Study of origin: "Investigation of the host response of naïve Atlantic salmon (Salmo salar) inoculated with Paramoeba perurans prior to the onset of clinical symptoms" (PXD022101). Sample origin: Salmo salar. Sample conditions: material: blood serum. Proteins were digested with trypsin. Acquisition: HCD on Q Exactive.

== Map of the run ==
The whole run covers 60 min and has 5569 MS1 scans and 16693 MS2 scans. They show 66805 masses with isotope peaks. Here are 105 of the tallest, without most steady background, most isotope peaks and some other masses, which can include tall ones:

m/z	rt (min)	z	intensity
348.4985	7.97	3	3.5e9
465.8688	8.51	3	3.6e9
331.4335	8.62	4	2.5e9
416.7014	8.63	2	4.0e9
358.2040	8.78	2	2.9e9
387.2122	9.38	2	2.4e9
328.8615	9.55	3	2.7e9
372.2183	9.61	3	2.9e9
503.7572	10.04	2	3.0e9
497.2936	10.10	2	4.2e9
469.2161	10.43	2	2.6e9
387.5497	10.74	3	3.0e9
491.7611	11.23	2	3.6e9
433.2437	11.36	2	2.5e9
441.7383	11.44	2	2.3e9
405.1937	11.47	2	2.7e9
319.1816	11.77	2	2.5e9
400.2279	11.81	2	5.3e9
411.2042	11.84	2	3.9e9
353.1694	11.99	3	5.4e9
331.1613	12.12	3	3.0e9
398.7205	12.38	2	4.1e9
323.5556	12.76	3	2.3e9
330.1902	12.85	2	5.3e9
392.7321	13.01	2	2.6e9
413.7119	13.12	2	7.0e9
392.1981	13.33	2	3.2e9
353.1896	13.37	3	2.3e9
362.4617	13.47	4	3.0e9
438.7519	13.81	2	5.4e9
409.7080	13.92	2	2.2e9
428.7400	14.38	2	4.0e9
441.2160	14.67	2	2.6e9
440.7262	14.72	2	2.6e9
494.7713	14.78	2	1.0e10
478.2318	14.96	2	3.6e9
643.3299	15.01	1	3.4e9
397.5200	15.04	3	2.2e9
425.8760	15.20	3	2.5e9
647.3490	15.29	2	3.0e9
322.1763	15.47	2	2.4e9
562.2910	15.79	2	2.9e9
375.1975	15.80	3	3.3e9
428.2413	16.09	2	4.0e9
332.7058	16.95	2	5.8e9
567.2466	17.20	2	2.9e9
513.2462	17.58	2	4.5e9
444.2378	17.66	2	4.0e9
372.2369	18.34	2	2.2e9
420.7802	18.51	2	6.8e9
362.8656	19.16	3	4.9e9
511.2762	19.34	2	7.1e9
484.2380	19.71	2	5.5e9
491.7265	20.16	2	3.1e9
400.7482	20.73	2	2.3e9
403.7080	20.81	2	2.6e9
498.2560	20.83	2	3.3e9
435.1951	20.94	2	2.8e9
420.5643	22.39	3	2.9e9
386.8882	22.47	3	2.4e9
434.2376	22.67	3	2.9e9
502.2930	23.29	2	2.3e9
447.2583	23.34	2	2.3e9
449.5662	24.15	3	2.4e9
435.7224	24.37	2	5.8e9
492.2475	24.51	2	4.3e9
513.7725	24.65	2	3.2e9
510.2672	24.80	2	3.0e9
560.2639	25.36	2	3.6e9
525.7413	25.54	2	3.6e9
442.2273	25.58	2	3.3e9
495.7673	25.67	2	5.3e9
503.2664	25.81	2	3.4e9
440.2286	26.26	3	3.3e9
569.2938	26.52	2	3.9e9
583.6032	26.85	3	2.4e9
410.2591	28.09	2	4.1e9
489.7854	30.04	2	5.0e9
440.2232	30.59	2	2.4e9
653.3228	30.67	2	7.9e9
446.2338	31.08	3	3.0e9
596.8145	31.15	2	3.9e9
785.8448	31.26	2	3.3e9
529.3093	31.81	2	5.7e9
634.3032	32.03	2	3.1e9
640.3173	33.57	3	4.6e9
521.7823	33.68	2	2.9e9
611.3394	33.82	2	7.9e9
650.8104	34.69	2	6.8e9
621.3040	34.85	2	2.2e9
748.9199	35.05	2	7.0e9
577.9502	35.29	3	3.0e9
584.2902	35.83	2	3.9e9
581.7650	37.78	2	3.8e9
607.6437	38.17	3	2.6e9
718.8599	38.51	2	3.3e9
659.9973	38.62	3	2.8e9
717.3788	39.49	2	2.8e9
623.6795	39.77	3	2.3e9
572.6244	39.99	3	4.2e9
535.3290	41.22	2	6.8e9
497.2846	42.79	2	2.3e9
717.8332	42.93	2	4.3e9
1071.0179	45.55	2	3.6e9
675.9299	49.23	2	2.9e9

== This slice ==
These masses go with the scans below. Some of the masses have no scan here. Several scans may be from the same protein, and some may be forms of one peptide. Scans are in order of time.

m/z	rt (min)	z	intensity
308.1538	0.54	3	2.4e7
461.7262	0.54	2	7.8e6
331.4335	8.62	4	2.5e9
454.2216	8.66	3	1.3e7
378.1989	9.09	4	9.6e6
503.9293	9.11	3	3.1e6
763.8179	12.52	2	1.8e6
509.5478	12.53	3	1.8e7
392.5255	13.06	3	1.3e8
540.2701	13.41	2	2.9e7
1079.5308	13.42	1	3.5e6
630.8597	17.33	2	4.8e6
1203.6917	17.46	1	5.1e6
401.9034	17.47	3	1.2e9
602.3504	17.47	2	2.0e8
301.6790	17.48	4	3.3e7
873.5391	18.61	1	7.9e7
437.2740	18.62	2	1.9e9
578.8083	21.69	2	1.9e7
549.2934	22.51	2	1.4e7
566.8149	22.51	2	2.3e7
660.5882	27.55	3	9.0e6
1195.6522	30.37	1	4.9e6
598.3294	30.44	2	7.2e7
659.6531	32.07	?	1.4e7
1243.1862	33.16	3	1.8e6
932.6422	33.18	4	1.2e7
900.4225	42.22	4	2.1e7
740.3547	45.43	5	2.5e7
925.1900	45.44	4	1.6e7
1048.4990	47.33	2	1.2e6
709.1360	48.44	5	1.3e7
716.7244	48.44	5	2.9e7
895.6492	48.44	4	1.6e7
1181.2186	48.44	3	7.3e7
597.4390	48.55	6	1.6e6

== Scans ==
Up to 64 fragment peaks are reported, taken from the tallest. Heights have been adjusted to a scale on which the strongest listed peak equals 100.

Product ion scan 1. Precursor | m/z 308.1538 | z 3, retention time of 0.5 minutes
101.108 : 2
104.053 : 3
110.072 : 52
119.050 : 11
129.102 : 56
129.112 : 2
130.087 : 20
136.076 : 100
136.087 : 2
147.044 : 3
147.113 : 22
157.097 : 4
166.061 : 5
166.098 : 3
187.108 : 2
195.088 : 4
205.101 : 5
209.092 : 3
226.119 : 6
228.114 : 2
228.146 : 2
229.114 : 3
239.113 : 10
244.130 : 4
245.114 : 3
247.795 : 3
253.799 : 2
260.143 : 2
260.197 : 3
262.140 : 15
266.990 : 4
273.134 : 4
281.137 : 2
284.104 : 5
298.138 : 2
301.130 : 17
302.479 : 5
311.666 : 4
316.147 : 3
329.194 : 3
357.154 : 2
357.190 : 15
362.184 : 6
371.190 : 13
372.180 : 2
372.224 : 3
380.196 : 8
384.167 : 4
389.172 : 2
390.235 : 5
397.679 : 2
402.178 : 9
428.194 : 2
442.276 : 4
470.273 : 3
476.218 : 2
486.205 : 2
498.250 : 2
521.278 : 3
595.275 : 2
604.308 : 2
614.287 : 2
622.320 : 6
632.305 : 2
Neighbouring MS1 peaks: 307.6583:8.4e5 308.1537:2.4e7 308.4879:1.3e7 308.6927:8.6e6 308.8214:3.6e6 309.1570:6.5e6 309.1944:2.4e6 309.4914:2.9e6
Proposed peptides:
#1 YHTMKDK, 0.99
Protein: Albumin 2 (alb2, Q03156)
Fragment assignments:
imm(K) 101.108
imm(M) 104.053
imm(H) 110.072
y1-H2O 129.102
y1-NH3 130.087
imm(Y) 136.076
y1 147.113
y3-NH3++ 187.108
internal HT 239.113
y2-H2O 244.130
y2-NH3 245.114
y6+++ 253.799
internal MK 260.143
y2 262.140
a2 273.134
b2 301.130
prec-NH3+++ 302.479
y5++ 311.666
y6-H2O++ 371.190
y3-H2O 372.224
y6++ 380.196
b3-H2O 384.167
y3 390.235
b3 402.178
internal TMKD 476.218
internal HTMK 498.250
y4 521.278
y5-H2O 604.308
y5 622.320

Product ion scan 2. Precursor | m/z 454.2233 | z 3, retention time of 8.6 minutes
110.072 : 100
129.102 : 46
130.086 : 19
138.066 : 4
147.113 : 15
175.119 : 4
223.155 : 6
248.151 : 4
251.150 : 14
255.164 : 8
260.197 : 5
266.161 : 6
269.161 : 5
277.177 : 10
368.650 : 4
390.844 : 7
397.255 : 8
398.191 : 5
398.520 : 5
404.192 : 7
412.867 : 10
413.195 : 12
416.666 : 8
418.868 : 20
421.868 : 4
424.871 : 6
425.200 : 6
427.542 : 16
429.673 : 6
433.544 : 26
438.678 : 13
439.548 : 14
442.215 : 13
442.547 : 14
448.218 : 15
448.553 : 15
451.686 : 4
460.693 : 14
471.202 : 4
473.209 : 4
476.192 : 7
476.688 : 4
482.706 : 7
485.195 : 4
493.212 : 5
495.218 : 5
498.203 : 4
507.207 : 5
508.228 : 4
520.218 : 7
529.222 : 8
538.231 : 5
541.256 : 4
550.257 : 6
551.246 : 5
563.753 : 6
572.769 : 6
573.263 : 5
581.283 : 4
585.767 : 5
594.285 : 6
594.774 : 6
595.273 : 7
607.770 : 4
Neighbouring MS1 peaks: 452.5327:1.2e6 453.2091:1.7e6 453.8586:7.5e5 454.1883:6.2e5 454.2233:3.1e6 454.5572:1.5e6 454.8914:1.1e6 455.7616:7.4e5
Proposed peptides:
#1 HKTTITEDHLK with a calcium ion in place of two protons (+37.947 Da) (unlocalised), 0.50
Protein: Albumin 2 (alb2, Q03156) (or a close relative), if the peptide is right
Fragment assignments:
imm(H) 110.072
y1-H2O 129.102
y1-NH3 130.086
y1 147.113
b2-H2O 248.151
y2 260.197
b2 266.161
y3 397.255
prec-H2O+++ 448.218
prec-NH3+++ 448.553
b8++ 482.706
b10++ 607.770

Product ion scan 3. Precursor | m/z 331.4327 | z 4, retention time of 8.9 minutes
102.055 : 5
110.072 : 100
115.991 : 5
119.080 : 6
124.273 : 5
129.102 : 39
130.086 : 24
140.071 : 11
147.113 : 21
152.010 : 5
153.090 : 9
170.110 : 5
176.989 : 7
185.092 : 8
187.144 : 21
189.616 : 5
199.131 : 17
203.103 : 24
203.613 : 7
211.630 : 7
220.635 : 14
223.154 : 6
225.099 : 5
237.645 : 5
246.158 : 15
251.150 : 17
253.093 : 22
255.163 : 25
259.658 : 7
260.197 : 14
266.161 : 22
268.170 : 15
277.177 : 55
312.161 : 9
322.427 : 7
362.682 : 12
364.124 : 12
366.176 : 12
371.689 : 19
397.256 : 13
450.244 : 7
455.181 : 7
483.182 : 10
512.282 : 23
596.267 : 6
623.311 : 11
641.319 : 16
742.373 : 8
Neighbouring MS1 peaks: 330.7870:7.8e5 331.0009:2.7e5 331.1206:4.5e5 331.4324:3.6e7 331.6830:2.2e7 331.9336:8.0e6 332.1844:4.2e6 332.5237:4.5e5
Proposed peptides:
#1 HKTTITEDHLK, 0.99
Protein: Albumin 2 (alb2, Q03156) (or a close relative)
Fragment assignments:
imm(E) 102.055
imm(H) 110.072
y1-H2O 129.102
y1-NH3 130.086
y1 147.113
internal TT-H2O 185.092
y3++ 199.131
internal TT 203.103
internal HL-CO 223.154
internal DH-CO 225.099
internal HL 251.150
internal DH 253.093
y2 260.197
b2 266.161
y5-H2O++ 312.161
y6-H2O++ 362.682
internal DHL 366.176
y6++ 371.689
y3 397.256
b4-H2O 450.244
internal TEDH 483.182
y4 512.282
y5-H2O 623.311
y5 641.319
y6 742.373

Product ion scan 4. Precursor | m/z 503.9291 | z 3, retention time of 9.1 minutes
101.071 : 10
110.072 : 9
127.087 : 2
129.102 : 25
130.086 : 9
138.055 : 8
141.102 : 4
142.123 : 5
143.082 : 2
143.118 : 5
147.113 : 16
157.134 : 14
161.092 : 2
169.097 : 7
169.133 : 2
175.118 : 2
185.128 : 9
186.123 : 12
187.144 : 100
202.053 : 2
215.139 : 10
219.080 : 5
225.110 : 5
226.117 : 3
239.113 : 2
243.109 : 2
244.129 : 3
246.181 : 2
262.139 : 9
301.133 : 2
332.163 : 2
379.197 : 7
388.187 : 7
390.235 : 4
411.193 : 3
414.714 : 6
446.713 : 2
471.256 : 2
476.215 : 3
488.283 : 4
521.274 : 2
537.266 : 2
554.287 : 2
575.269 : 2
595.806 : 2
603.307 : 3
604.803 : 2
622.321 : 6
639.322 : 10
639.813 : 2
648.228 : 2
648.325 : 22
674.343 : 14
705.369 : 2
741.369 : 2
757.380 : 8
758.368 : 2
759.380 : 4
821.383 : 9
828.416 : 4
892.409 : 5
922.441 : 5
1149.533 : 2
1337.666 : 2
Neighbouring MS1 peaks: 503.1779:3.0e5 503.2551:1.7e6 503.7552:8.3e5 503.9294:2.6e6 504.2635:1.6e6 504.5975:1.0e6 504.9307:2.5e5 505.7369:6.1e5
Against scan 1, the neutral mass is about 587.33 Da heavier. Recurring here: scan 1's y1, y2, y3, y4 and y5.
Proposed peptides:
#1 TISTK[Carbamidomethyl]YHTMKDK, 0.90
Protein: Albumin 2 (alb2, Q03156)
Fragment assignments:
imm(H) 110.072
y1-H2O 129.102
y1-NH3 130.086
y1 147.113
a2 187.144
b2 215.139
internal HT 239.113
y2-H2O 244.129
y2 262.139
y3 390.235
internal TMKD 476.215
y4 521.274
internal STK[Carbamidomethyl]Y 537.266
y8++ 554.287
y9-H2O++ 595.806
y9++ 604.803
y5 622.321
y10-H2O++ 639.322
y10-NH3++ 639.813
y10++ 648.325
y6-H2O 741.369
y6 759.380
y7 922.441

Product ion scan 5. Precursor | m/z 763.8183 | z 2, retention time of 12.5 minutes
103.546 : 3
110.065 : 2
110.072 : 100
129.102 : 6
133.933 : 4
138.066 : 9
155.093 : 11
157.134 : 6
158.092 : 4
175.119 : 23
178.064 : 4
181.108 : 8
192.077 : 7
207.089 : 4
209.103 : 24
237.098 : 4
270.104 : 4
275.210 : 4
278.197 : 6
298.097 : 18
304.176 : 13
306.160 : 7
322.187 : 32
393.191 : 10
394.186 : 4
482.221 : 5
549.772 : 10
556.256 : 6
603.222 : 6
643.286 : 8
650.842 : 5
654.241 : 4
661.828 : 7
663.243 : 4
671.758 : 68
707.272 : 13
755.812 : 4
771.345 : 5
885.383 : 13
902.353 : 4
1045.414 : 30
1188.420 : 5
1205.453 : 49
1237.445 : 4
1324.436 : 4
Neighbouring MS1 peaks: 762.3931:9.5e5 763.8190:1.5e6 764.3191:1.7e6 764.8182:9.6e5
Proposed peptides:
#1 IAHC[Carbamidomethyl]C[Carbamidomethyl]NQSYSMR, 0.99
Protein: Albumin 2 (alb2, Q03156) (or a close relative)
Fragment assignments:
imm(H) 110.072
a2 157.134
y1-NH3 158.092
y1 175.119
internal AH-CO 181.108
internal AH 209.103
internal HC[Carbamidomethyl]-CO 270.104
internal HC[Carbamidomethyl] 298.097
b3-H2O 304.176
y2 306.160
b3 322.187
y3 393.191
b4 482.221
y4 556.256
y9++ 603.222
y5 643.286
y10-NH3++ 663.243
y10++ 671.758
y11++ 707.272
y6 771.345
y7 885.383
y8 1045.414
y9-NH3 1188.420
y9 1205.453

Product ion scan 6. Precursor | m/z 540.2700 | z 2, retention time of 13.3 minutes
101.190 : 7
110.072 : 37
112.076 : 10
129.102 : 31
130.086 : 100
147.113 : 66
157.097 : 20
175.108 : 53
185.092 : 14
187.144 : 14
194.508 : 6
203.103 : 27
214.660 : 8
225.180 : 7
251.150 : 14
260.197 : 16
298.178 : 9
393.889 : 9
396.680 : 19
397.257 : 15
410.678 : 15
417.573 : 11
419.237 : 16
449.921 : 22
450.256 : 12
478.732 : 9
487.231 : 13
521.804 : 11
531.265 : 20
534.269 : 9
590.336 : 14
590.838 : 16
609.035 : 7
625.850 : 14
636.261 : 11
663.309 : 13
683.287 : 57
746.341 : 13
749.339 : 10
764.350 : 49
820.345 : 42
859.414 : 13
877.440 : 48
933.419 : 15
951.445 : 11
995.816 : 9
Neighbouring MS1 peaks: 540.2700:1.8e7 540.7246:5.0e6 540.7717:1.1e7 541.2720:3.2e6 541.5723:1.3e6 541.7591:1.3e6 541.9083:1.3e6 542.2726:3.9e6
Compared with scan 3, this peptide measures about 243.18 Da lighter. Shared peaks include scan 3's y1, y2 and y3.
Proposed peptides:
#1 TTITEDHLK with a sodium ion in place of a proton (+21.982 Da); the site is not settled, 0.90
Protein: Albumin 2 (alb2, Q03156) (or a close relative)
Fragment assignments:
imm(H) 110.072
y1-H2O 129.102
y1-NH3 130.086
y1 147.113
a2 175.108
b2-H2O 185.092
b2 203.103
internal HL 251.150
y2 260.197
b3-H2O 298.178
y3 397.257
b7++ 410.678
prec-H2O++ 531.265
y4 534.269
y5 663.309
b6 683.287
y6-H2O 746.341
y6 764.350
b7 820.345
y7 877.440

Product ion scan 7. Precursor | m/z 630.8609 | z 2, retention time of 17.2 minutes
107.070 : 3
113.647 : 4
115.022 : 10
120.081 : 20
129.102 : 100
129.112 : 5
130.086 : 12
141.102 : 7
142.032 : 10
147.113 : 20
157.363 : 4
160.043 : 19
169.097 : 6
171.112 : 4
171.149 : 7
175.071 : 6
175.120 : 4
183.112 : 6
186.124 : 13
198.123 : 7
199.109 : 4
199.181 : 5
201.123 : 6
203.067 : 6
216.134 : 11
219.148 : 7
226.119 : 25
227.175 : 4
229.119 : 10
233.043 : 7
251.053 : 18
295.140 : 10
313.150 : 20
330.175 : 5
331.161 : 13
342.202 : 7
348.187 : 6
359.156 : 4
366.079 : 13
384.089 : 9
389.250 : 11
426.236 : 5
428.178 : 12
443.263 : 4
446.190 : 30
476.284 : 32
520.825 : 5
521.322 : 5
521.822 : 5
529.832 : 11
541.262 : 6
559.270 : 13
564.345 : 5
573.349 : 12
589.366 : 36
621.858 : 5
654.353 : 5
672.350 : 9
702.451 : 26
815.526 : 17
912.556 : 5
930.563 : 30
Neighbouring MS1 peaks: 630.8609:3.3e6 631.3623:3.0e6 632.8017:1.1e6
Proposed peptides:
#1 DSKDLLLSGK[Carbamidomethyl]K, 0.75
Protein: Albumin 2 (alb2, Q03156) (or a close relative), if the peptide is right
Fragment assignments:
y1-H2O 129.102
y1-NH3 130.086
y1 147.113
a2 175.071
internal LS-H2O 183.112
internal SK-H2O 198.123
internal LL-CO 199.181
internal LS 201.123
b2 203.067
internal SK 216.134
internal LL 227.175
internal DL 229.119
b3-H2O 313.150
internal SGK[Carbamidomethyl] 330.175
b3 331.161
internal DLL 342.202
y3 389.250
b4-H2O 428.178
internal LSGK[Carbamidomethyl] 443.263
b4 446.190
y4 476.284
y9-H2O++ 520.825
y9-NH3++ 521.322
y9-NH3++ M+1 521.822
y9++ 529.832
b5-H2O 541.262
b5 559.270
y10-H2O++ 564.345
y10++ 573.349
y5 589.366
prec-H2O++ 621.858
b6-H2O 654.353
b6 672.350
y6 702.451
y7 815.526
y8-H2O 912.556
y8 930.563

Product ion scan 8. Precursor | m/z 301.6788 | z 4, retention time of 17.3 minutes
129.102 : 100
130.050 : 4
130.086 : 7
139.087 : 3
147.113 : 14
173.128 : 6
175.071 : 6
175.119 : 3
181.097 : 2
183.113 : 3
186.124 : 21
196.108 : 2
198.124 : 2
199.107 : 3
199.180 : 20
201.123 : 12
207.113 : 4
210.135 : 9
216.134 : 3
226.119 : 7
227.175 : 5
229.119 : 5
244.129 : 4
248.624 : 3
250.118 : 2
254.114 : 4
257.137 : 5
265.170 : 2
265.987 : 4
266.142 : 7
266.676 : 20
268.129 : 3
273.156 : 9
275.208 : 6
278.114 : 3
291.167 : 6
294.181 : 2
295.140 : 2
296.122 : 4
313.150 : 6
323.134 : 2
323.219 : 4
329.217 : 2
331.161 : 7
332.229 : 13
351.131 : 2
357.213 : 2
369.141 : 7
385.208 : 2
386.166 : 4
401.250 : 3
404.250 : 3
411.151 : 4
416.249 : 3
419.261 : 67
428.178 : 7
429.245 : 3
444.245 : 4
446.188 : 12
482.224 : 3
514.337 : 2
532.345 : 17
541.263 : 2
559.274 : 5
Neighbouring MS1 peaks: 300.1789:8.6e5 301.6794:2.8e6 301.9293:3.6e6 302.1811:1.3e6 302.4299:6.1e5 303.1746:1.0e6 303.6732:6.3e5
Proposed peptides:
#1 DSKDLLLSGKK, 0.98
Protein: Albumin 2 (alb2, Q03156) (or a close relative)
Fragment assignments:
y1-H2O 129.102
y1-NH3 130.086
y1 147.113
internal LS-CO 173.128
a2 175.071
internal LS-H2O 183.113
internal GK 186.124
internal SK-H2O 198.124
internal LL-CO 199.180
internal LS 201.123
y4++ 210.135
internal SK 216.134
internal LL 227.175
internal DL 229.119
internal KD 244.129
y5++ 266.676
internal SGK 273.156
y2 275.208
b3-H2O 313.150
y6++ 323.219
b3 331.161
y3 332.229
internal KDL 357.213
y4-H2O 401.250
y4 419.261
b4-H2O 428.178
internal SKDL 444.245
b4 446.188
y5-H2O 514.337
y5 532.345
b5-H2O 541.263
b5 559.274

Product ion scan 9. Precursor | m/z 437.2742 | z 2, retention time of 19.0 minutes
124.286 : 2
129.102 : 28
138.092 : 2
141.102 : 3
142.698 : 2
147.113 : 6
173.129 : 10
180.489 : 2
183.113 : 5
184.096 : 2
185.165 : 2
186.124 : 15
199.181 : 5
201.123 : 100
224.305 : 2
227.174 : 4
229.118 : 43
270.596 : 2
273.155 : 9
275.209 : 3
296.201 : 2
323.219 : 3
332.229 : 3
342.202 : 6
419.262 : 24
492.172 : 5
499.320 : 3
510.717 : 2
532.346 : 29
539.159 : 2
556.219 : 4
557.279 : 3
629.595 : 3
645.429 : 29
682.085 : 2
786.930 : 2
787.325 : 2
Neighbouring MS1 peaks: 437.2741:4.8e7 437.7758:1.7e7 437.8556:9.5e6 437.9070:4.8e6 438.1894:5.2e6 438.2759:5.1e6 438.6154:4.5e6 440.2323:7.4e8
Against scan 8, the neutral mass is about 330.15 Da lighter. Recurring here: scan 8's y1, y2, y3, y4, y5 and y6++. Moved by the same mass: that scan's b5 to 229.118 (b2 here).
Proposed peptides:
#1 DLLLSGKK, 0.99
Protein: Albumin 2 (alb2, Q03156) (or a close relative)
Fragment assignments:
y1-H2O 129.102
y1 147.113
internal GK 186.124
internal LL-CO 199.181
a2 201.123
internal LL 227.174
b2 229.118
internal SGK 273.155
y2 275.209
y6++ 323.219
y3 332.229
b3 342.202
y4 419.262
y5 532.346
y6 645.429

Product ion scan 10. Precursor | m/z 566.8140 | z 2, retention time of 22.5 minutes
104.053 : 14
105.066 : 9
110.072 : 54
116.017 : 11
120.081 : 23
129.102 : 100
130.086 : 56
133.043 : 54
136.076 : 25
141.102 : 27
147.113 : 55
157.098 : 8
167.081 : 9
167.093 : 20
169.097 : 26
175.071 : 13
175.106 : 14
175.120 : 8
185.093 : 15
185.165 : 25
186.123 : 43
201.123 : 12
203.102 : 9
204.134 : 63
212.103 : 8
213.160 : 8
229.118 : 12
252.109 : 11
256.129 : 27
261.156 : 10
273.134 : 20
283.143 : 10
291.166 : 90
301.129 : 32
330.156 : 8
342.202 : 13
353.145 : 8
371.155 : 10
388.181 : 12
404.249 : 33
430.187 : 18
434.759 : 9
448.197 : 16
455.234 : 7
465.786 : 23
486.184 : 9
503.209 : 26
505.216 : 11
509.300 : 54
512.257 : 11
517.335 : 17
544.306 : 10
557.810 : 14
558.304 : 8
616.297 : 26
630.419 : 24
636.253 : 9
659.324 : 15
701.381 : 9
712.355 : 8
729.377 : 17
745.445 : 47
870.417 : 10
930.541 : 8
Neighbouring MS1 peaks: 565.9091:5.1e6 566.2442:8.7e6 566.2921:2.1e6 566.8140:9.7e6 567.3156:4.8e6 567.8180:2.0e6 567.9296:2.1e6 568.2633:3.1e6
Proposed peptides:
#1 DSK[Carbamidomethyl]DLLLSGK, 0.75
Protein: Albumin 2 (alb2, Q03156) (or a close relative), if the peptide is right
Fragment assignments:
y1-H2O 129.102
y1-NH3 130.086
y1 147.113
a2 175.071
y2-H2O 186.123
internal LS 201.123
y2 204.134
internal DL 229.118
y3 291.166
internal DLL 342.202
b3-NH3 371.155
b3 388.181
y4 404.249
y8++ 465.786
b4-NH3 486.184
b4 503.209
y9++ 509.300
y5 517.335
prec-H2O++ 557.810
prec-NH3++ 558.304
b5 616.297
y6 630.419
a6 701.381
b6-NH3 712.355
b6 729.377
y7 745.445

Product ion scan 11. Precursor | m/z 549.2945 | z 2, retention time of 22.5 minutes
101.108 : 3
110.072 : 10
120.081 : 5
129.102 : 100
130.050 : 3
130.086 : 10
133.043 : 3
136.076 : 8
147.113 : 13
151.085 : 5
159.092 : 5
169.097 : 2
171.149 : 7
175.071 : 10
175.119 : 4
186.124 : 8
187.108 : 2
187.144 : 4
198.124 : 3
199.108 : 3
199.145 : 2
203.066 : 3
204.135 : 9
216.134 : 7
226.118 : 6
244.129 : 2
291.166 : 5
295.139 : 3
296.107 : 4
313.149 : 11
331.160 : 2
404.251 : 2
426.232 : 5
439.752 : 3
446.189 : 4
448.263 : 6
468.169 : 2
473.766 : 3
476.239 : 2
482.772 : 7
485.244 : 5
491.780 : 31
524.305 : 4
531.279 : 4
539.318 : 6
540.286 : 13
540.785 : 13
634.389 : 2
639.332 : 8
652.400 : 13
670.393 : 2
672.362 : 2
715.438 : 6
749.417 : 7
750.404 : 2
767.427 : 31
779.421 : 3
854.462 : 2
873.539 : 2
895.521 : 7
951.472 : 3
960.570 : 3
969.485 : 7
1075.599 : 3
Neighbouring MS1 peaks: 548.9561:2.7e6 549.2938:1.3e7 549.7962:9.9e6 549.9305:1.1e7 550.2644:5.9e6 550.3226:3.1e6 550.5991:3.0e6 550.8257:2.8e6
Proposed peptides: not identified

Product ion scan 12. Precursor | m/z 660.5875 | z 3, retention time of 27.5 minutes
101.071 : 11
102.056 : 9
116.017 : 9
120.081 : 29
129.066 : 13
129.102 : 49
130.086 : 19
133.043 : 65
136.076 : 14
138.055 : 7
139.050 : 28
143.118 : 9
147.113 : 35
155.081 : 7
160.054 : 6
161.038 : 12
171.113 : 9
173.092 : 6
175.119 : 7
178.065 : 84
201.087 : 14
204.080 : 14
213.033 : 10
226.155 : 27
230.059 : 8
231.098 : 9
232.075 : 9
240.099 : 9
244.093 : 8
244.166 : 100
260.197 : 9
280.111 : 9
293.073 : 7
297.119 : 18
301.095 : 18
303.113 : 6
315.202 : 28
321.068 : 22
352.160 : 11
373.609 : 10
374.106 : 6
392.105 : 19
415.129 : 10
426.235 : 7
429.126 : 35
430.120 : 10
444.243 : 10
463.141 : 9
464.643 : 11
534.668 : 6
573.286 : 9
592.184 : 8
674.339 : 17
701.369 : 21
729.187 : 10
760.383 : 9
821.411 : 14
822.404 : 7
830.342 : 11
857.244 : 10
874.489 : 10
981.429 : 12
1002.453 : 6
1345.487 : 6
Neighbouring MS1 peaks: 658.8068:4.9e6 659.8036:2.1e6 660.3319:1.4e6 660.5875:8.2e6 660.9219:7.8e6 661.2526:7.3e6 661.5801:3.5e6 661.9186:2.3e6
Proposed peptides:
#1 C[Carbamidomethyl]C[Carbamidomethyl]AAEDQAAC[Carbamidomethyl]FTEEAPK and a sodium ion in place of a proton (+21.982 Da), position not fixed by the fragments, 0.90
Protein: Albumin 2 (alb2, Q03156) (or a close relative)
Fragment assignments:
imm(Q) 101.071
imm(E) 102.056
imm(F) 120.081
y1-H2O 129.102
y1-NH3 130.086
a1 133.043
y1 147.113
internal AE-CO 173.092
internal AE 201.087
internal C[Carbamidomethyl]A-CO 204.080
y2-H2O 226.155
internal TE 231.098
internal C[Carbamidomethyl]A 232.075
y2 244.166
a2 293.073
internal C[Carbamidomethyl]AA 303.113
y3 315.202
b2 321.068
b3 392.105
y4-H2O 426.235
y4 444.243
b4 463.141
y5 573.286
b5 592.184
y6 674.339
b6 729.187
y7 821.411
y15++ 830.342
b7 857.244
y8 981.429

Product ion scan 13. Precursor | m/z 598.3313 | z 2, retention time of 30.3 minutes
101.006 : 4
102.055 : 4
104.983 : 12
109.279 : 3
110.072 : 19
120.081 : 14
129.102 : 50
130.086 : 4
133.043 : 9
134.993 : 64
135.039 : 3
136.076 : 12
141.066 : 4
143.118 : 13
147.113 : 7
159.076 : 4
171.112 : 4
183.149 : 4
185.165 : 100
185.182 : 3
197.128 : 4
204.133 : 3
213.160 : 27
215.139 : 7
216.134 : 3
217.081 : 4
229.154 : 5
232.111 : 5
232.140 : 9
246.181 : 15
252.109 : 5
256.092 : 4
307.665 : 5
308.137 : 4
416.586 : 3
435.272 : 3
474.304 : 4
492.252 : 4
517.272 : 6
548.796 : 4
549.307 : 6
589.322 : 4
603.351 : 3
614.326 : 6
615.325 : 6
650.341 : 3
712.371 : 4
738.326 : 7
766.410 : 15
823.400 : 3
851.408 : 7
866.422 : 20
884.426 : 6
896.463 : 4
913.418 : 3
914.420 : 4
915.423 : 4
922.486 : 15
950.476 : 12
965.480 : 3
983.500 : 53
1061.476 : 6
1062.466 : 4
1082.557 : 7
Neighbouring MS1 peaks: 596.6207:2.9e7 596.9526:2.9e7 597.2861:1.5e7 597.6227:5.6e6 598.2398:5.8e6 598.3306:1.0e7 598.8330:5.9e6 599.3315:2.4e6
Proposed peptides:
#1 LVSESAELVKV with a sodium ion in place of a proton (+21.982 Da) (unlocalised), 0.90
Protein: Albumin 2 (alb2, Q03156) (or a close relative)
Fragment assignments:
imm(E) 102.055
a2 185.165
b2 213.160
y2-NH3 229.154
y2 246.181
y9++ 492.252
prec-H2O++ 589.322
b7 738.326
b8 851.408
y8 896.463
a9 922.486
b9 950.476
y9-H2O 965.480
y9 983.500
y10 1082.557

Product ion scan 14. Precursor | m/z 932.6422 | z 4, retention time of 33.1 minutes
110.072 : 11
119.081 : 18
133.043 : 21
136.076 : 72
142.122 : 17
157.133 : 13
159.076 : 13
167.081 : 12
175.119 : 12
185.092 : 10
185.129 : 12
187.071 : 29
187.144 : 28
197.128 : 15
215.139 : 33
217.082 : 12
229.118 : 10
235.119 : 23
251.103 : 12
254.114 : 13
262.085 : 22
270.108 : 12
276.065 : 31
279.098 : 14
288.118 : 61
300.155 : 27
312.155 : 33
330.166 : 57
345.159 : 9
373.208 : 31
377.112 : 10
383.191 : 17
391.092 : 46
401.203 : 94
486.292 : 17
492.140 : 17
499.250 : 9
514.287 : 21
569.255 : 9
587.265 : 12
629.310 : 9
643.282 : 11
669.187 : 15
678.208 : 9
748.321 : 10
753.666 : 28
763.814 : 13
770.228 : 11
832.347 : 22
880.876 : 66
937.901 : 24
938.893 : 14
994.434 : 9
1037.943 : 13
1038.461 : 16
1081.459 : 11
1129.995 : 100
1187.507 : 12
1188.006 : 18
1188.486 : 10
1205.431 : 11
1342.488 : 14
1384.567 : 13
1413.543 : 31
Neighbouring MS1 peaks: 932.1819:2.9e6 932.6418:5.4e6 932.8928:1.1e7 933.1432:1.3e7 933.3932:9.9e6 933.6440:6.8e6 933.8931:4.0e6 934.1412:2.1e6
Against scan 5, the neutral mass is about 2200.92 Da heavier. Recurring here: that scan's y1, y5 and y9.
Proposed peptides:
#1 LTDAIDATC[Carbamidomethyl]DDYDPSSINPHIAHC[Carbamidomethyl]C[Carbamidomethyl]NQSYSMR, 0.99
Protein: Albumin 2 (alb2, Q03156) (or a close relative)
Fragment assignments:
imm(H) 110.072
imm(C(cam)) 133.043
imm(Y) 136.076
internal AI-CO 157.133
internal DA-CO 159.076
internal PS-H2O 167.081
y1 175.119
internal PS 185.092
internal AI 185.129
internal DA 187.071
a2 187.144
b2-H2O 197.128
b2 215.139
internal TD 217.082
internal ID 229.118
internal PH 235.119
internal SY 251.103
internal TC[Carbamidomethyl] 262.085
internal TDA-H2O 270.108
internal C[Carbamidomethyl]D 276.065
internal DY 279.098
internal TDA 288.118
internal DAI 300.155
b3-H2O 312.155
b3 330.166
a4 373.208
internal TC[Carbamidomethyl]D 377.112
b4-H2O 383.191
internal C[Carbamidomethyl]DD 391.092
b4 401.203
a5 486.292
internal TC[Carbamidomethyl]DD 492.140
internal PSSIN 499.250
b5 514.287
b6 629.310
y5 643.282
y19+++ 753.666
y12++ 763.814
y13++ 832.347
y14++ 880.876
y15++ 937.901
y16++ 994.434
y17++ 1037.943
y18++ 1081.459
y19++ 1129.995
y20++ 1187.507
y20++ M+1 1188.006
y9 1205.431
y10 1342.488
y11 1413.543

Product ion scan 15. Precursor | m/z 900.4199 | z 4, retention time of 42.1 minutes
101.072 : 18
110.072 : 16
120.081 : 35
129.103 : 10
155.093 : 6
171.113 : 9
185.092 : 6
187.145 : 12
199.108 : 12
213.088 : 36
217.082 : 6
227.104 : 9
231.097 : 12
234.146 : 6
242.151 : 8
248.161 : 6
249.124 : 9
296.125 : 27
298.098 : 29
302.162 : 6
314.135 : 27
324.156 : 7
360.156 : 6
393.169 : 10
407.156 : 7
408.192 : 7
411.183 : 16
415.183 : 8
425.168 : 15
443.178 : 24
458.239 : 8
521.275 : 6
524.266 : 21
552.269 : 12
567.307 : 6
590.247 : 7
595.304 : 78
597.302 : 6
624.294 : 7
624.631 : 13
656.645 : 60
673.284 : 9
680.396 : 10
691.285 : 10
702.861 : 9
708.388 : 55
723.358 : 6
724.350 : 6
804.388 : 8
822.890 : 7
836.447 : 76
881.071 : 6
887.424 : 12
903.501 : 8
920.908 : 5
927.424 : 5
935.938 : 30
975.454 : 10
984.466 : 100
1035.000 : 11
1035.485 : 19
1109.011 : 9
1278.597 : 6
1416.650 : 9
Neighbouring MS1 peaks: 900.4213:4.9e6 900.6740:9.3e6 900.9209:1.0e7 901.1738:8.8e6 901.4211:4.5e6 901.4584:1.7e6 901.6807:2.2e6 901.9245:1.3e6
Proposed peptides:
#1 HC[Carbamidomethyl]ILAIQPDTEFTPPELDASSFH[Carbamidomethyl]MGPELC[Carbamidomethyl]TK, 0.25
Protein: Albumin 2 (alb2, Q03156) (or a close relative), if the peptide is right
Fragment assignments:
imm(Q) 101.072
imm(H) 110.072
imm(F) 120.081
y1-H2O 129.103
y2 248.161
internal PDT-H2O 296.125
b2 298.098
internal PDT 314.135
internal PPE 324.156
b3-H2O 393.169
y3 408.192
b3 411.183
internal PDTE 443.178
y4 521.275
b4 524.266
internal PPELD 552.269
a5 567.307
internal PDTEF 590.247
b5 595.304
a6 680.396
b6 708.388
y7 804.388
b7 836.447

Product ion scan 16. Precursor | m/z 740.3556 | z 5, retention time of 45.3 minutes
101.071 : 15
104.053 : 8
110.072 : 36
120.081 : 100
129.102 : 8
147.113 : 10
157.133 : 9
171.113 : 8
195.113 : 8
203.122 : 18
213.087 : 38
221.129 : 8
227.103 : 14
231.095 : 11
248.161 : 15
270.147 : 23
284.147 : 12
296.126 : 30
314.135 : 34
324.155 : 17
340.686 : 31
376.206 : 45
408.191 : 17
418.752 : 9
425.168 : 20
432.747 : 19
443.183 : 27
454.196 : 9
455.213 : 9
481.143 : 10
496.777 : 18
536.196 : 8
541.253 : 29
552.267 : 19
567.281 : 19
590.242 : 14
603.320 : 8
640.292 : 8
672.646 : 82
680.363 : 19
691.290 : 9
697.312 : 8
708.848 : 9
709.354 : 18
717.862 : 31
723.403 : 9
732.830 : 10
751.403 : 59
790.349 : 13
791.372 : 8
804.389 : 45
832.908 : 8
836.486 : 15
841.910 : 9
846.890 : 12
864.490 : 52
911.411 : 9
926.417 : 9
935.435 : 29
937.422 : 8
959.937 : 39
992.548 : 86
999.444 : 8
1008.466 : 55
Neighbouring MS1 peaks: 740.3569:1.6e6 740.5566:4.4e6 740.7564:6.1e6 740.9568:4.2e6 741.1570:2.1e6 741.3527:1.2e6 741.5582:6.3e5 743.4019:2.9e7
Proposed peptides:
#1 RHC[Carbamidomethyl]ILAIQPDTEFTPPELDASSFHMGPELC[Carbamidomethyl]TK, 0.99
Protein: Albumin 2 (alb2, Q03156) (or a close relative)
Fragment assignments:
imm(Q) 101.071
imm(M) 104.053
imm(H) 110.072
imm(F) 120.081
y1-H2O 129.102
y1 147.113
internal PP 195.113
internal PD 213.087
internal PE 227.103
y2 248.161
b4++ 284.147
internal PDT-H2O 296.126
internal PDT 314.135
internal PPE 324.155
b5++ 340.686
b6++ 376.206
y3 408.191
b7++ 432.747
b3 454.196
internal PELD 455.213
b8++ 496.777
internal PPELD 552.267
b4 567.281
internal PDTEF 590.242
y17+++ 640.292
y18+++ 672.646
b5 680.363
internal PDTEFT 691.290
y12++ 697.312
b12-H2O++ 708.848
b12-NH3++ 709.354
b12++ 717.862
a6 723.403
y13++ 732.830
b6 751.403
y14++ 790.349
y7 804.389
b14-H2O++ 832.908
b14++ 841.910
y15++ 846.890
b7 864.490
y16++ 911.411
y8 935.435
y17++ 959.937
b8 992.548
y18-H2O++ 999.444
y18++ 1008.466

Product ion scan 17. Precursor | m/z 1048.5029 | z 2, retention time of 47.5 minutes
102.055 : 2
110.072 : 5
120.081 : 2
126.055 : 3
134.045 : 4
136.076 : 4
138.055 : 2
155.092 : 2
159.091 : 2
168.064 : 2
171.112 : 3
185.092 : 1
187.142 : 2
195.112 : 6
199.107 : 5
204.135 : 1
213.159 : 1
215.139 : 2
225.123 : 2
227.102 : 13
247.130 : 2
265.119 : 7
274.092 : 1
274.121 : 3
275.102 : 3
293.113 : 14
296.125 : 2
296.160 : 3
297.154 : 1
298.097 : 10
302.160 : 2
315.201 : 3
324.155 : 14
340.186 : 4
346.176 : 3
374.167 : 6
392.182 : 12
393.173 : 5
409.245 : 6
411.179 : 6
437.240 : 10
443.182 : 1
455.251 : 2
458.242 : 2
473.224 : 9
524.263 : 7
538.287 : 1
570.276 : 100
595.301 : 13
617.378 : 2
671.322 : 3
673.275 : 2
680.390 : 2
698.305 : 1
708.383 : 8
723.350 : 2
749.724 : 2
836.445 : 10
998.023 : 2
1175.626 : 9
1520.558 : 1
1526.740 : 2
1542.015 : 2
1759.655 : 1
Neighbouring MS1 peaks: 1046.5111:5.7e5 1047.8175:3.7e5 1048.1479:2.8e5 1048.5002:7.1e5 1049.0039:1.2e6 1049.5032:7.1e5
Proposed peptides:
#1 HC[Carbamidomethyl]ILAIQPDTEFTPPELD, 0.99
Protein: Albumin 2 (alb2, Q03156) (or a close relative)
Fragment assignments:
imm(E) 102.055
imm(H) 110.072
imm(F) 120.081
y1 134.045
internal TP-CO 171.112
internal PP 195.112
internal TP 199.107
internal PE 227.102
y2 247.130
internal C[Carbamidomethyl]I 274.121
internal TPP 296.160
b2 298.097
internal PPE 324.155
internal PEL 340.186
internal FTP 346.176
b3-H2O 393.173
b3 411.179
internal PPEL 437.240
internal C[Carbamidomethyl]ILA 458.242
y4 473.224
b4 524.263
y5 570.276
b5 595.301
y6 671.322
a6 680.390
b6 708.383
b7 836.445
b13 1526.740

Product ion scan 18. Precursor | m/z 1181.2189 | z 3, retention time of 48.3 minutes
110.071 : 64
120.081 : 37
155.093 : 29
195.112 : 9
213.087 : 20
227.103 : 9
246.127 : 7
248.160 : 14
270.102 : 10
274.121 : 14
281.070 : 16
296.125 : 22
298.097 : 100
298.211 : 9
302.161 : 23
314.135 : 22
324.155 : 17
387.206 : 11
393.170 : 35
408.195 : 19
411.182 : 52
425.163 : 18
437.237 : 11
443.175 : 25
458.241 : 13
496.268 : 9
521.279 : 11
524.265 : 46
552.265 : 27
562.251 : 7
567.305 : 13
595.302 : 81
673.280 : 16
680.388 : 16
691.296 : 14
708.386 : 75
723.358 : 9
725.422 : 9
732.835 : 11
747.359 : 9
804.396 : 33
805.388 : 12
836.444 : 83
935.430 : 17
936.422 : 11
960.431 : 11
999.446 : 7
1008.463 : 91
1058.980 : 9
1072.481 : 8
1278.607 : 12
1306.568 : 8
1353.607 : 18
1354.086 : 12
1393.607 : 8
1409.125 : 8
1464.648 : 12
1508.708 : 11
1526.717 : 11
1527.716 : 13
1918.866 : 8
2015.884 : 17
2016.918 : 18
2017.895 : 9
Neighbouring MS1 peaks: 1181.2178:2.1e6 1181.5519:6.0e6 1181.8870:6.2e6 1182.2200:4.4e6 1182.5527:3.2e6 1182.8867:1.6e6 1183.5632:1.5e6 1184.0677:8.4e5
Against scan 16, the neutral mass is about 156.11 Da lighter. The peaks in common include scan 16's y2, y3, y7, y8, y13++ and y18++. Shifted by that mass: scan 16's b3 to 298.097 (b2 here), b4 to 411.182 (b3 here), b5 to 524.265 (b4 here), b6 to 595.302 (b5 here), b7 to 708.386 (b6 here).
Proposed peptides:
#1 HC[Carbamidomethyl]ILAIQPDTEFTPPELDASSFHMGPELC[Carbamidomethyl]TK, 0.99
Protein: Albumin 2 (alb2, Q03156) (or a close relative)
Fragment assignments:
imm(H) 110.071
imm(F) 120.081
internal PP 195.112
internal PD 213.087
internal PE 227.103
internal C[Carbamidomethyl]I-CO 246.127
y2 248.160
a2 270.102
internal C[Carbamidomethyl]I 274.121
internal PDT-H2O 296.125
b2 298.097
internal ILA 298.211
internal PDT 314.135
internal PPE 324.155
internal C[Carbamidomethyl]IL 387.206
b3-H2O 393.170
y3 408.195
b3 411.182
internal PPEL 437.237
internal PDTE 443.175
b8-H2O++ 458.241
a4 496.268
y4 521.279
b4 524.265
internal PPELD 552.265
a5 567.305
b5 595.302
a6 680.388
internal PDTEFT 691.296
b6 708.386
y13++ 732.835
y6 747.359
y7 804.396
b7 836.444
y8 935.430
y18-H2O++ 999.446
y18++ 1008.463
y19++ 1058.980
y9 1072.481
b11 1278.607
y11 1306.568
y24++ 1353.607
y12 1393.607
y25-NH3++ 1409.125
y13 1464.648
b13-H2O 1508.708
b13 1526.717
b13 M+1 1527.716
y17 1918.866
y18 2015.884

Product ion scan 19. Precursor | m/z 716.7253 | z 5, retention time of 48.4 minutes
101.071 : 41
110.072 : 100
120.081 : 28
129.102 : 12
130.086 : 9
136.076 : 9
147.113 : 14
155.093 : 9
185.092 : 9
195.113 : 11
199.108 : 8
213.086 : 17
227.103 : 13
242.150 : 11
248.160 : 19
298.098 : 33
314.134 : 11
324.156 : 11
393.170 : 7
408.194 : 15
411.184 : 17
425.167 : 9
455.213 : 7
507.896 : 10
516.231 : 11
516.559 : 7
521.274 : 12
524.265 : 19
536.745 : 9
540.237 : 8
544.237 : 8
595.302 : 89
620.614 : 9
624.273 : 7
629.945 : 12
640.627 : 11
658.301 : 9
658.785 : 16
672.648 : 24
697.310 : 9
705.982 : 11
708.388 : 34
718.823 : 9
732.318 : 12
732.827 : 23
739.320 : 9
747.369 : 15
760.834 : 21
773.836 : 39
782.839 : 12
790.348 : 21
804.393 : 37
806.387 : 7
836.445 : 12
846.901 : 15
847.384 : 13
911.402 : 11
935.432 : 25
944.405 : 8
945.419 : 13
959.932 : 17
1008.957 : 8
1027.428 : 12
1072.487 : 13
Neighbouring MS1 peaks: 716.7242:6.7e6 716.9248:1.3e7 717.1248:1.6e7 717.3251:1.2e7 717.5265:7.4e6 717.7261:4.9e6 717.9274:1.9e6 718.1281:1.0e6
Against scan 18, the neutral mass is about 37.96 Da heavier. Recurring here: scan 18's y2, y3, y4, y6, y7, y8, y9 and y13++.
Proposed peptides:
#1 HC[Carbamidomethyl]ILAIQPDTEFTPPELDASSFHMGPELC[Carbamidomethyl]TK, carrying a potassium ion in place of a proton (+37.956 Da) at an undetermined site, 0.90
Protein: Albumin 2 (alb2, Q03156) (or a close relative)
Fragment assignments:
imm(Q) 101.071
imm(H) 110.072
imm(F) 120.081
y1-H2O 129.102
y1-NH3 130.086
y1 147.113
internal PP 195.113
internal TP 199.108
internal PE 227.103
internal IQ 242.150
y2 248.160
b2 298.098
internal PPE 324.156
b3-H2O 393.170
y3 408.194
b3 411.184
internal PELD 455.213
y4 521.274
b4 524.265
y9++ 536.745
b5 595.302
b11++ 658.785
y18+++ 672.648
y12++ 697.310
b6 708.388
b12++ 732.318
y13++ 732.827
y6 747.369
b13-H2O++ 773.836
b13++ 782.839
y14++ 790.348
y7 804.393
b7 836.445
y15++ 846.901
y16++ 911.402
y8 935.432
b16++ 944.405
y17++ 959.932
y9 1072.487

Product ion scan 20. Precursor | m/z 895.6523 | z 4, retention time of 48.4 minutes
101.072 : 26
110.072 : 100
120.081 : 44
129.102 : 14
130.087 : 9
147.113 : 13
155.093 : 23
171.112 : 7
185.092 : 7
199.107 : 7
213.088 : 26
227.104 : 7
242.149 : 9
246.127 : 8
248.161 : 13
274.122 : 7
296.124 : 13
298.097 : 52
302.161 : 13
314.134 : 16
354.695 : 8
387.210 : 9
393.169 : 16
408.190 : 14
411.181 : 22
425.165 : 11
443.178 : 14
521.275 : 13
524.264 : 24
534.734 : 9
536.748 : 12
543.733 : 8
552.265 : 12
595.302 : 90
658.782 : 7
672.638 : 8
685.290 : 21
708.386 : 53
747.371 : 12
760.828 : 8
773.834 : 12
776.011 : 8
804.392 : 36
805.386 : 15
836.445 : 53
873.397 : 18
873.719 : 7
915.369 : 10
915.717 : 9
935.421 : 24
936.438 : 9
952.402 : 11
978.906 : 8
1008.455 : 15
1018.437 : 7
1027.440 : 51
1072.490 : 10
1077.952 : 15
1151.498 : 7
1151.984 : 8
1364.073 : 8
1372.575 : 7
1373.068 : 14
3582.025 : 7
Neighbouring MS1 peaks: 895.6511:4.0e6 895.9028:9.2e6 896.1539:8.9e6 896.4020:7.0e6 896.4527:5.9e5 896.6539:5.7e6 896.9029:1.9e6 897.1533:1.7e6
Relative to scan 18, the neutral mass is about 37.95 Da heavier. Shared peaks include that scan's y2, y3, y4, y6, y7, y8, y9 and y18++. Shifted by that mass, divided by the ion's charge: that scan's y24++ to 1372.575.
Proposed peptides:
#1 HC[Carbamidomethyl]ILAIQPDTEFTPPELDASSFHMGPELC[Carbamidomethyl]TK + a calcium ion in place of two protons (+37.947 Da) (site open), 0.90
Protein: Albumin 2 (alb2, Q03156) (or a close relative)
Fragment assignments:
imm(Q) 101.072
imm(H) 110.072
imm(F) 120.081
y1-H2O 129.102
y1-NH3 130.087
y1 147.113
internal TP-CO 171.112
internal TP 199.107
internal PE 227.104
internal IQ 242.149
internal C[Carbamidomethyl]I-CO 246.127
y2 248.161
internal C[Carbamidomethyl]I 274.122
b2 298.097
b6++ 354.695
b3-H2O 393.169
y3 408.190
b3 411.181
y4 521.275
b4 524.264
b9-H2O++ 534.734
y9++ 536.748
b9++ 543.733
internal PPELD 552.265
b5 595.302
b11++ 658.782
y18+++ 672.638
b6 708.386
y6 747.371
b13-H2O++ 773.834
y7 804.392
b7 836.445
y8 935.421
y18++ 1008.455
y9 1072.490
y24-NH3++ 1364.073
y24++ 1372.575
y24++ M+1 1373.068

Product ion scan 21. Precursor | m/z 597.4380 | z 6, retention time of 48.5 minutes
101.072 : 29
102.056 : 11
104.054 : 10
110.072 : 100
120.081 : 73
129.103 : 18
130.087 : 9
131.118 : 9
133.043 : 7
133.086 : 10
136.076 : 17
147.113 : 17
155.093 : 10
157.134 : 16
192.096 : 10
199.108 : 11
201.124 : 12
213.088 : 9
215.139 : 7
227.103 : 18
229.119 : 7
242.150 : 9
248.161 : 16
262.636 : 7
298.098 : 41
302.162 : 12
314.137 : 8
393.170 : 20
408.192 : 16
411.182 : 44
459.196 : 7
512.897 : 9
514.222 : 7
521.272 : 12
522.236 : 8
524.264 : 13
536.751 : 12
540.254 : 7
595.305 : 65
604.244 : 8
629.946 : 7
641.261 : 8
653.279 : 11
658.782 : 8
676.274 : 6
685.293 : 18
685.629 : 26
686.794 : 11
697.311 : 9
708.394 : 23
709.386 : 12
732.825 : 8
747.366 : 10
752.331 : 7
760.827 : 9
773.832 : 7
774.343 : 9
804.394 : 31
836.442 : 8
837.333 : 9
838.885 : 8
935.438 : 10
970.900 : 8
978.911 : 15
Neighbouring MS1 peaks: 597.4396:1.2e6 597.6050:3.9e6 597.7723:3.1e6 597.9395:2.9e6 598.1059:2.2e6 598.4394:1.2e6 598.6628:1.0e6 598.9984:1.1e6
Same neutral mass as scan 20, at another charge and at about the same time. A modification may sit on another residue here, which would move the fragments between the two sites. Shared peaks include that scan's y1, y2, y3, y4, y6, y7, y8 and y9++.
Proposed peptides:
#1 HC[Carbamidomethyl]ILAIQPDTEFTPPELDASSFHMGPELC[Carbamidomethyl]TK with a calcium ion in place of two protons (+37.947 Da) (unlocalised), 0.90
Protein: Albumin 2 (alb2, Q03156) (or a close relative)
Fragment assignments:
imm(Q) 101.072
imm(E) 102.056
imm(M) 104.054
imm(H) 110.072
imm(F) 120.081
y1-H2O 129.103
y1-NH3 130.087
imm(C(cam)) 133.043
y1 147.113
internal TP 199.108
internal PD 213.088
internal PE 227.103
internal IQ 242.150
y2 248.161
b4++ 262.636
b2 298.098
internal PDT 314.137
b3-H2O 393.170
y3 408.192
b3 411.182
internal SSFH 459.196
y4 521.272
b4 524.264
y9++ 536.751
b5 595.305
y18+++ 685.293
y18+++ M+1 685.629
y12++ 697.311
b6 708.394
y13++ 732.825
y6 747.366
y7 804.394
b7 836.442
y8 935.438
y17++ 978.911

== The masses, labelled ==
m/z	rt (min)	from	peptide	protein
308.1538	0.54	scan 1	YHTMKDK	alb2
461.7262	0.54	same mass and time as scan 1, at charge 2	YHTMKDK	alb2
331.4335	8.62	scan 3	HKTTITEDHLK	alb2 (or a close relative)
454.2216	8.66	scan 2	HKTTITEDHLK plus a calcium ion in place of two protons (+37.947 Da), site not determined (only a guess)	alb2 (or a close relative), if the peptide is right
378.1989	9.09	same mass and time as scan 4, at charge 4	TISTK[Carbamidomethyl]YHTMKDK	alb2
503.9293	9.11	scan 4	TISTK[Carbamidomethyl]YHTMKDK	alb2
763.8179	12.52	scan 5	IAHC[Carbamidomethyl]C[Carbamidomethyl]NQSYSMR	alb2 (or a close relative)
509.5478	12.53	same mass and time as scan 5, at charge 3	IAHC[Carbamidomethyl]C[Carbamidomethyl]NQSYSMR	alb2 (or a close relative)
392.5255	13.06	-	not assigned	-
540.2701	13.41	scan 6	TTITEDHLK plus a sodium ion in place of a proton (+21.982 Da), site not determined	alb2 (or a close relative)
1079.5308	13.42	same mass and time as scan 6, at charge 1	TTITEDHLK with a sodium ion in place of a proton (+21.982 Da); the site is not settled	alb2 (or a close relative)
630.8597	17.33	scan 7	DSKDLLLSGK[Carbamidomethyl]K (uncertain)	alb2 (or a close relative), if the peptide is right
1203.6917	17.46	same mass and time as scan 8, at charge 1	DSKDLLLSGKK	alb2 (or a close relative)
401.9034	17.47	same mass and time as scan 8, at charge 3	DSKDLLLSGKK	alb2 (or a close relative)
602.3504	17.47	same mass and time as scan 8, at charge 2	DSKDLLLSGKK	alb2 (or a close relative)
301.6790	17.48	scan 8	DSKDLLLSGKK	alb2 (or a close relative)
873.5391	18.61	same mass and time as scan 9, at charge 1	DLLLSGKK	alb2 (or a close relative)
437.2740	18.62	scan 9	DLLLSGKK	alb2 (or a close relative)
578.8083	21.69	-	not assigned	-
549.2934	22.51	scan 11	not assigned	-
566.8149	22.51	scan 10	DSK[Carbamidomethyl]DLLLSGK (uncertain)	alb2 (or a close relative), if the peptide is right
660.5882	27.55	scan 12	C[Carbamidomethyl]C[Carbamidomethyl]AAEDQAAC[Carbamidomethyl]FTEEAPK + a sodium ion in place of a proton (+21.982 Da) (site open)	alb2 (or a close relative)
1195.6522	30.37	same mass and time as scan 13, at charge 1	LVSESAELVKV, carrying a sodium ion in place of a proton (+21.982 Da) at an undetermined site	alb2 (or a close relative)
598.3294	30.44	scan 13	LVSESAELVKV and a sodium ion in place of a proton (+21.982 Da), position not fixed by the fragments	alb2 (or a close relative)
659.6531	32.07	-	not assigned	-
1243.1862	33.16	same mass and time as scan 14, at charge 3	LTDAIDATC[Carbamidomethyl]DDYDPSSINPHIAHC[Carbamidomethyl]C[Carbamidomethyl]NQSYSMR	alb2 (or a close relative)
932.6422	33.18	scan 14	LTDAIDATC[Carbamidomethyl]DDYDPSSINPHIAHC[Carbamidomethyl]C[Carbamidomethyl]NQSYSMR	alb2 (or a close relative)
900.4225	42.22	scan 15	HC[Carbamidomethyl]ILAIQPDTEFTPPELDASSFH[Carbamidomethyl]MGPELC[Carbamidomethyl]TK (only a guess)	alb2 (or a close relative), if the peptide is right
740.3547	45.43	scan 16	RHC[Carbamidomethyl]ILAIQPDTEFTPPELDASSFHMGPELC[Carbamidomethyl]TK	alb2 (or a close relative)
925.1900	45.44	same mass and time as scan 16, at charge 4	RHC[Carbamidomethyl]ILAIQPDTEFTPPELDASSFHMGPELC[Carbamidomethyl]TK	alb2 (or a close relative)
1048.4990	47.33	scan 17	HC[Carbamidomethyl]ILAIQPDTEFTPPELD	alb2 (or a close relative)
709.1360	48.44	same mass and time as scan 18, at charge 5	HC[Carbamidomethyl]ILAIQPDTEFTPPELDASSFHMGPELC[Carbamidomethyl]TK	alb2 (or a close relative)
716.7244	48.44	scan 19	HC[Carbamidomethyl]ILAIQPDTEFTPPELDASSFHMGPELC[Carbamidomethyl]TK, carrying a potassium ion in place of a proton (+37.956 Da) at an undetermined site	alb2 (or a close relative)
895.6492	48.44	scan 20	HC[Carbamidomethyl]ILAIQPDTEFTPPELDASSFHMGPELC[Carbamidomethyl]TK + a calcium ion in place of two protons (+37.947 Da) (site open)	alb2 (or a close relative)
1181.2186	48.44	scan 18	HC[Carbamidomethyl]ILAIQPDTEFTPPELDASSFHMGPELC[Carbamidomethyl]TK	alb2 (or a close relative)
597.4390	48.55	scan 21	HC[Carbamidomethyl]ILAIQPDTEFTPPELDASSFHMGPELC[Carbamidomethyl]TK, carrying a calcium ion in place of two protons (+37.947 Da) at an undetermined site	alb2 (or a close relative)

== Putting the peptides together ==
- Scans 1, 3, 4, 5, 6, 8, 9, 12, 13, 14, 16, 17, 18, 19, 20 and 21: 13 peptides of Albumin 2 (alb2, Q03156). These scans cover residues 476-550 and 558-608 of its 608 residues. 11 of the peptides could also come from a close relative. Scans 2, 7, 10 and 15 may belong here too.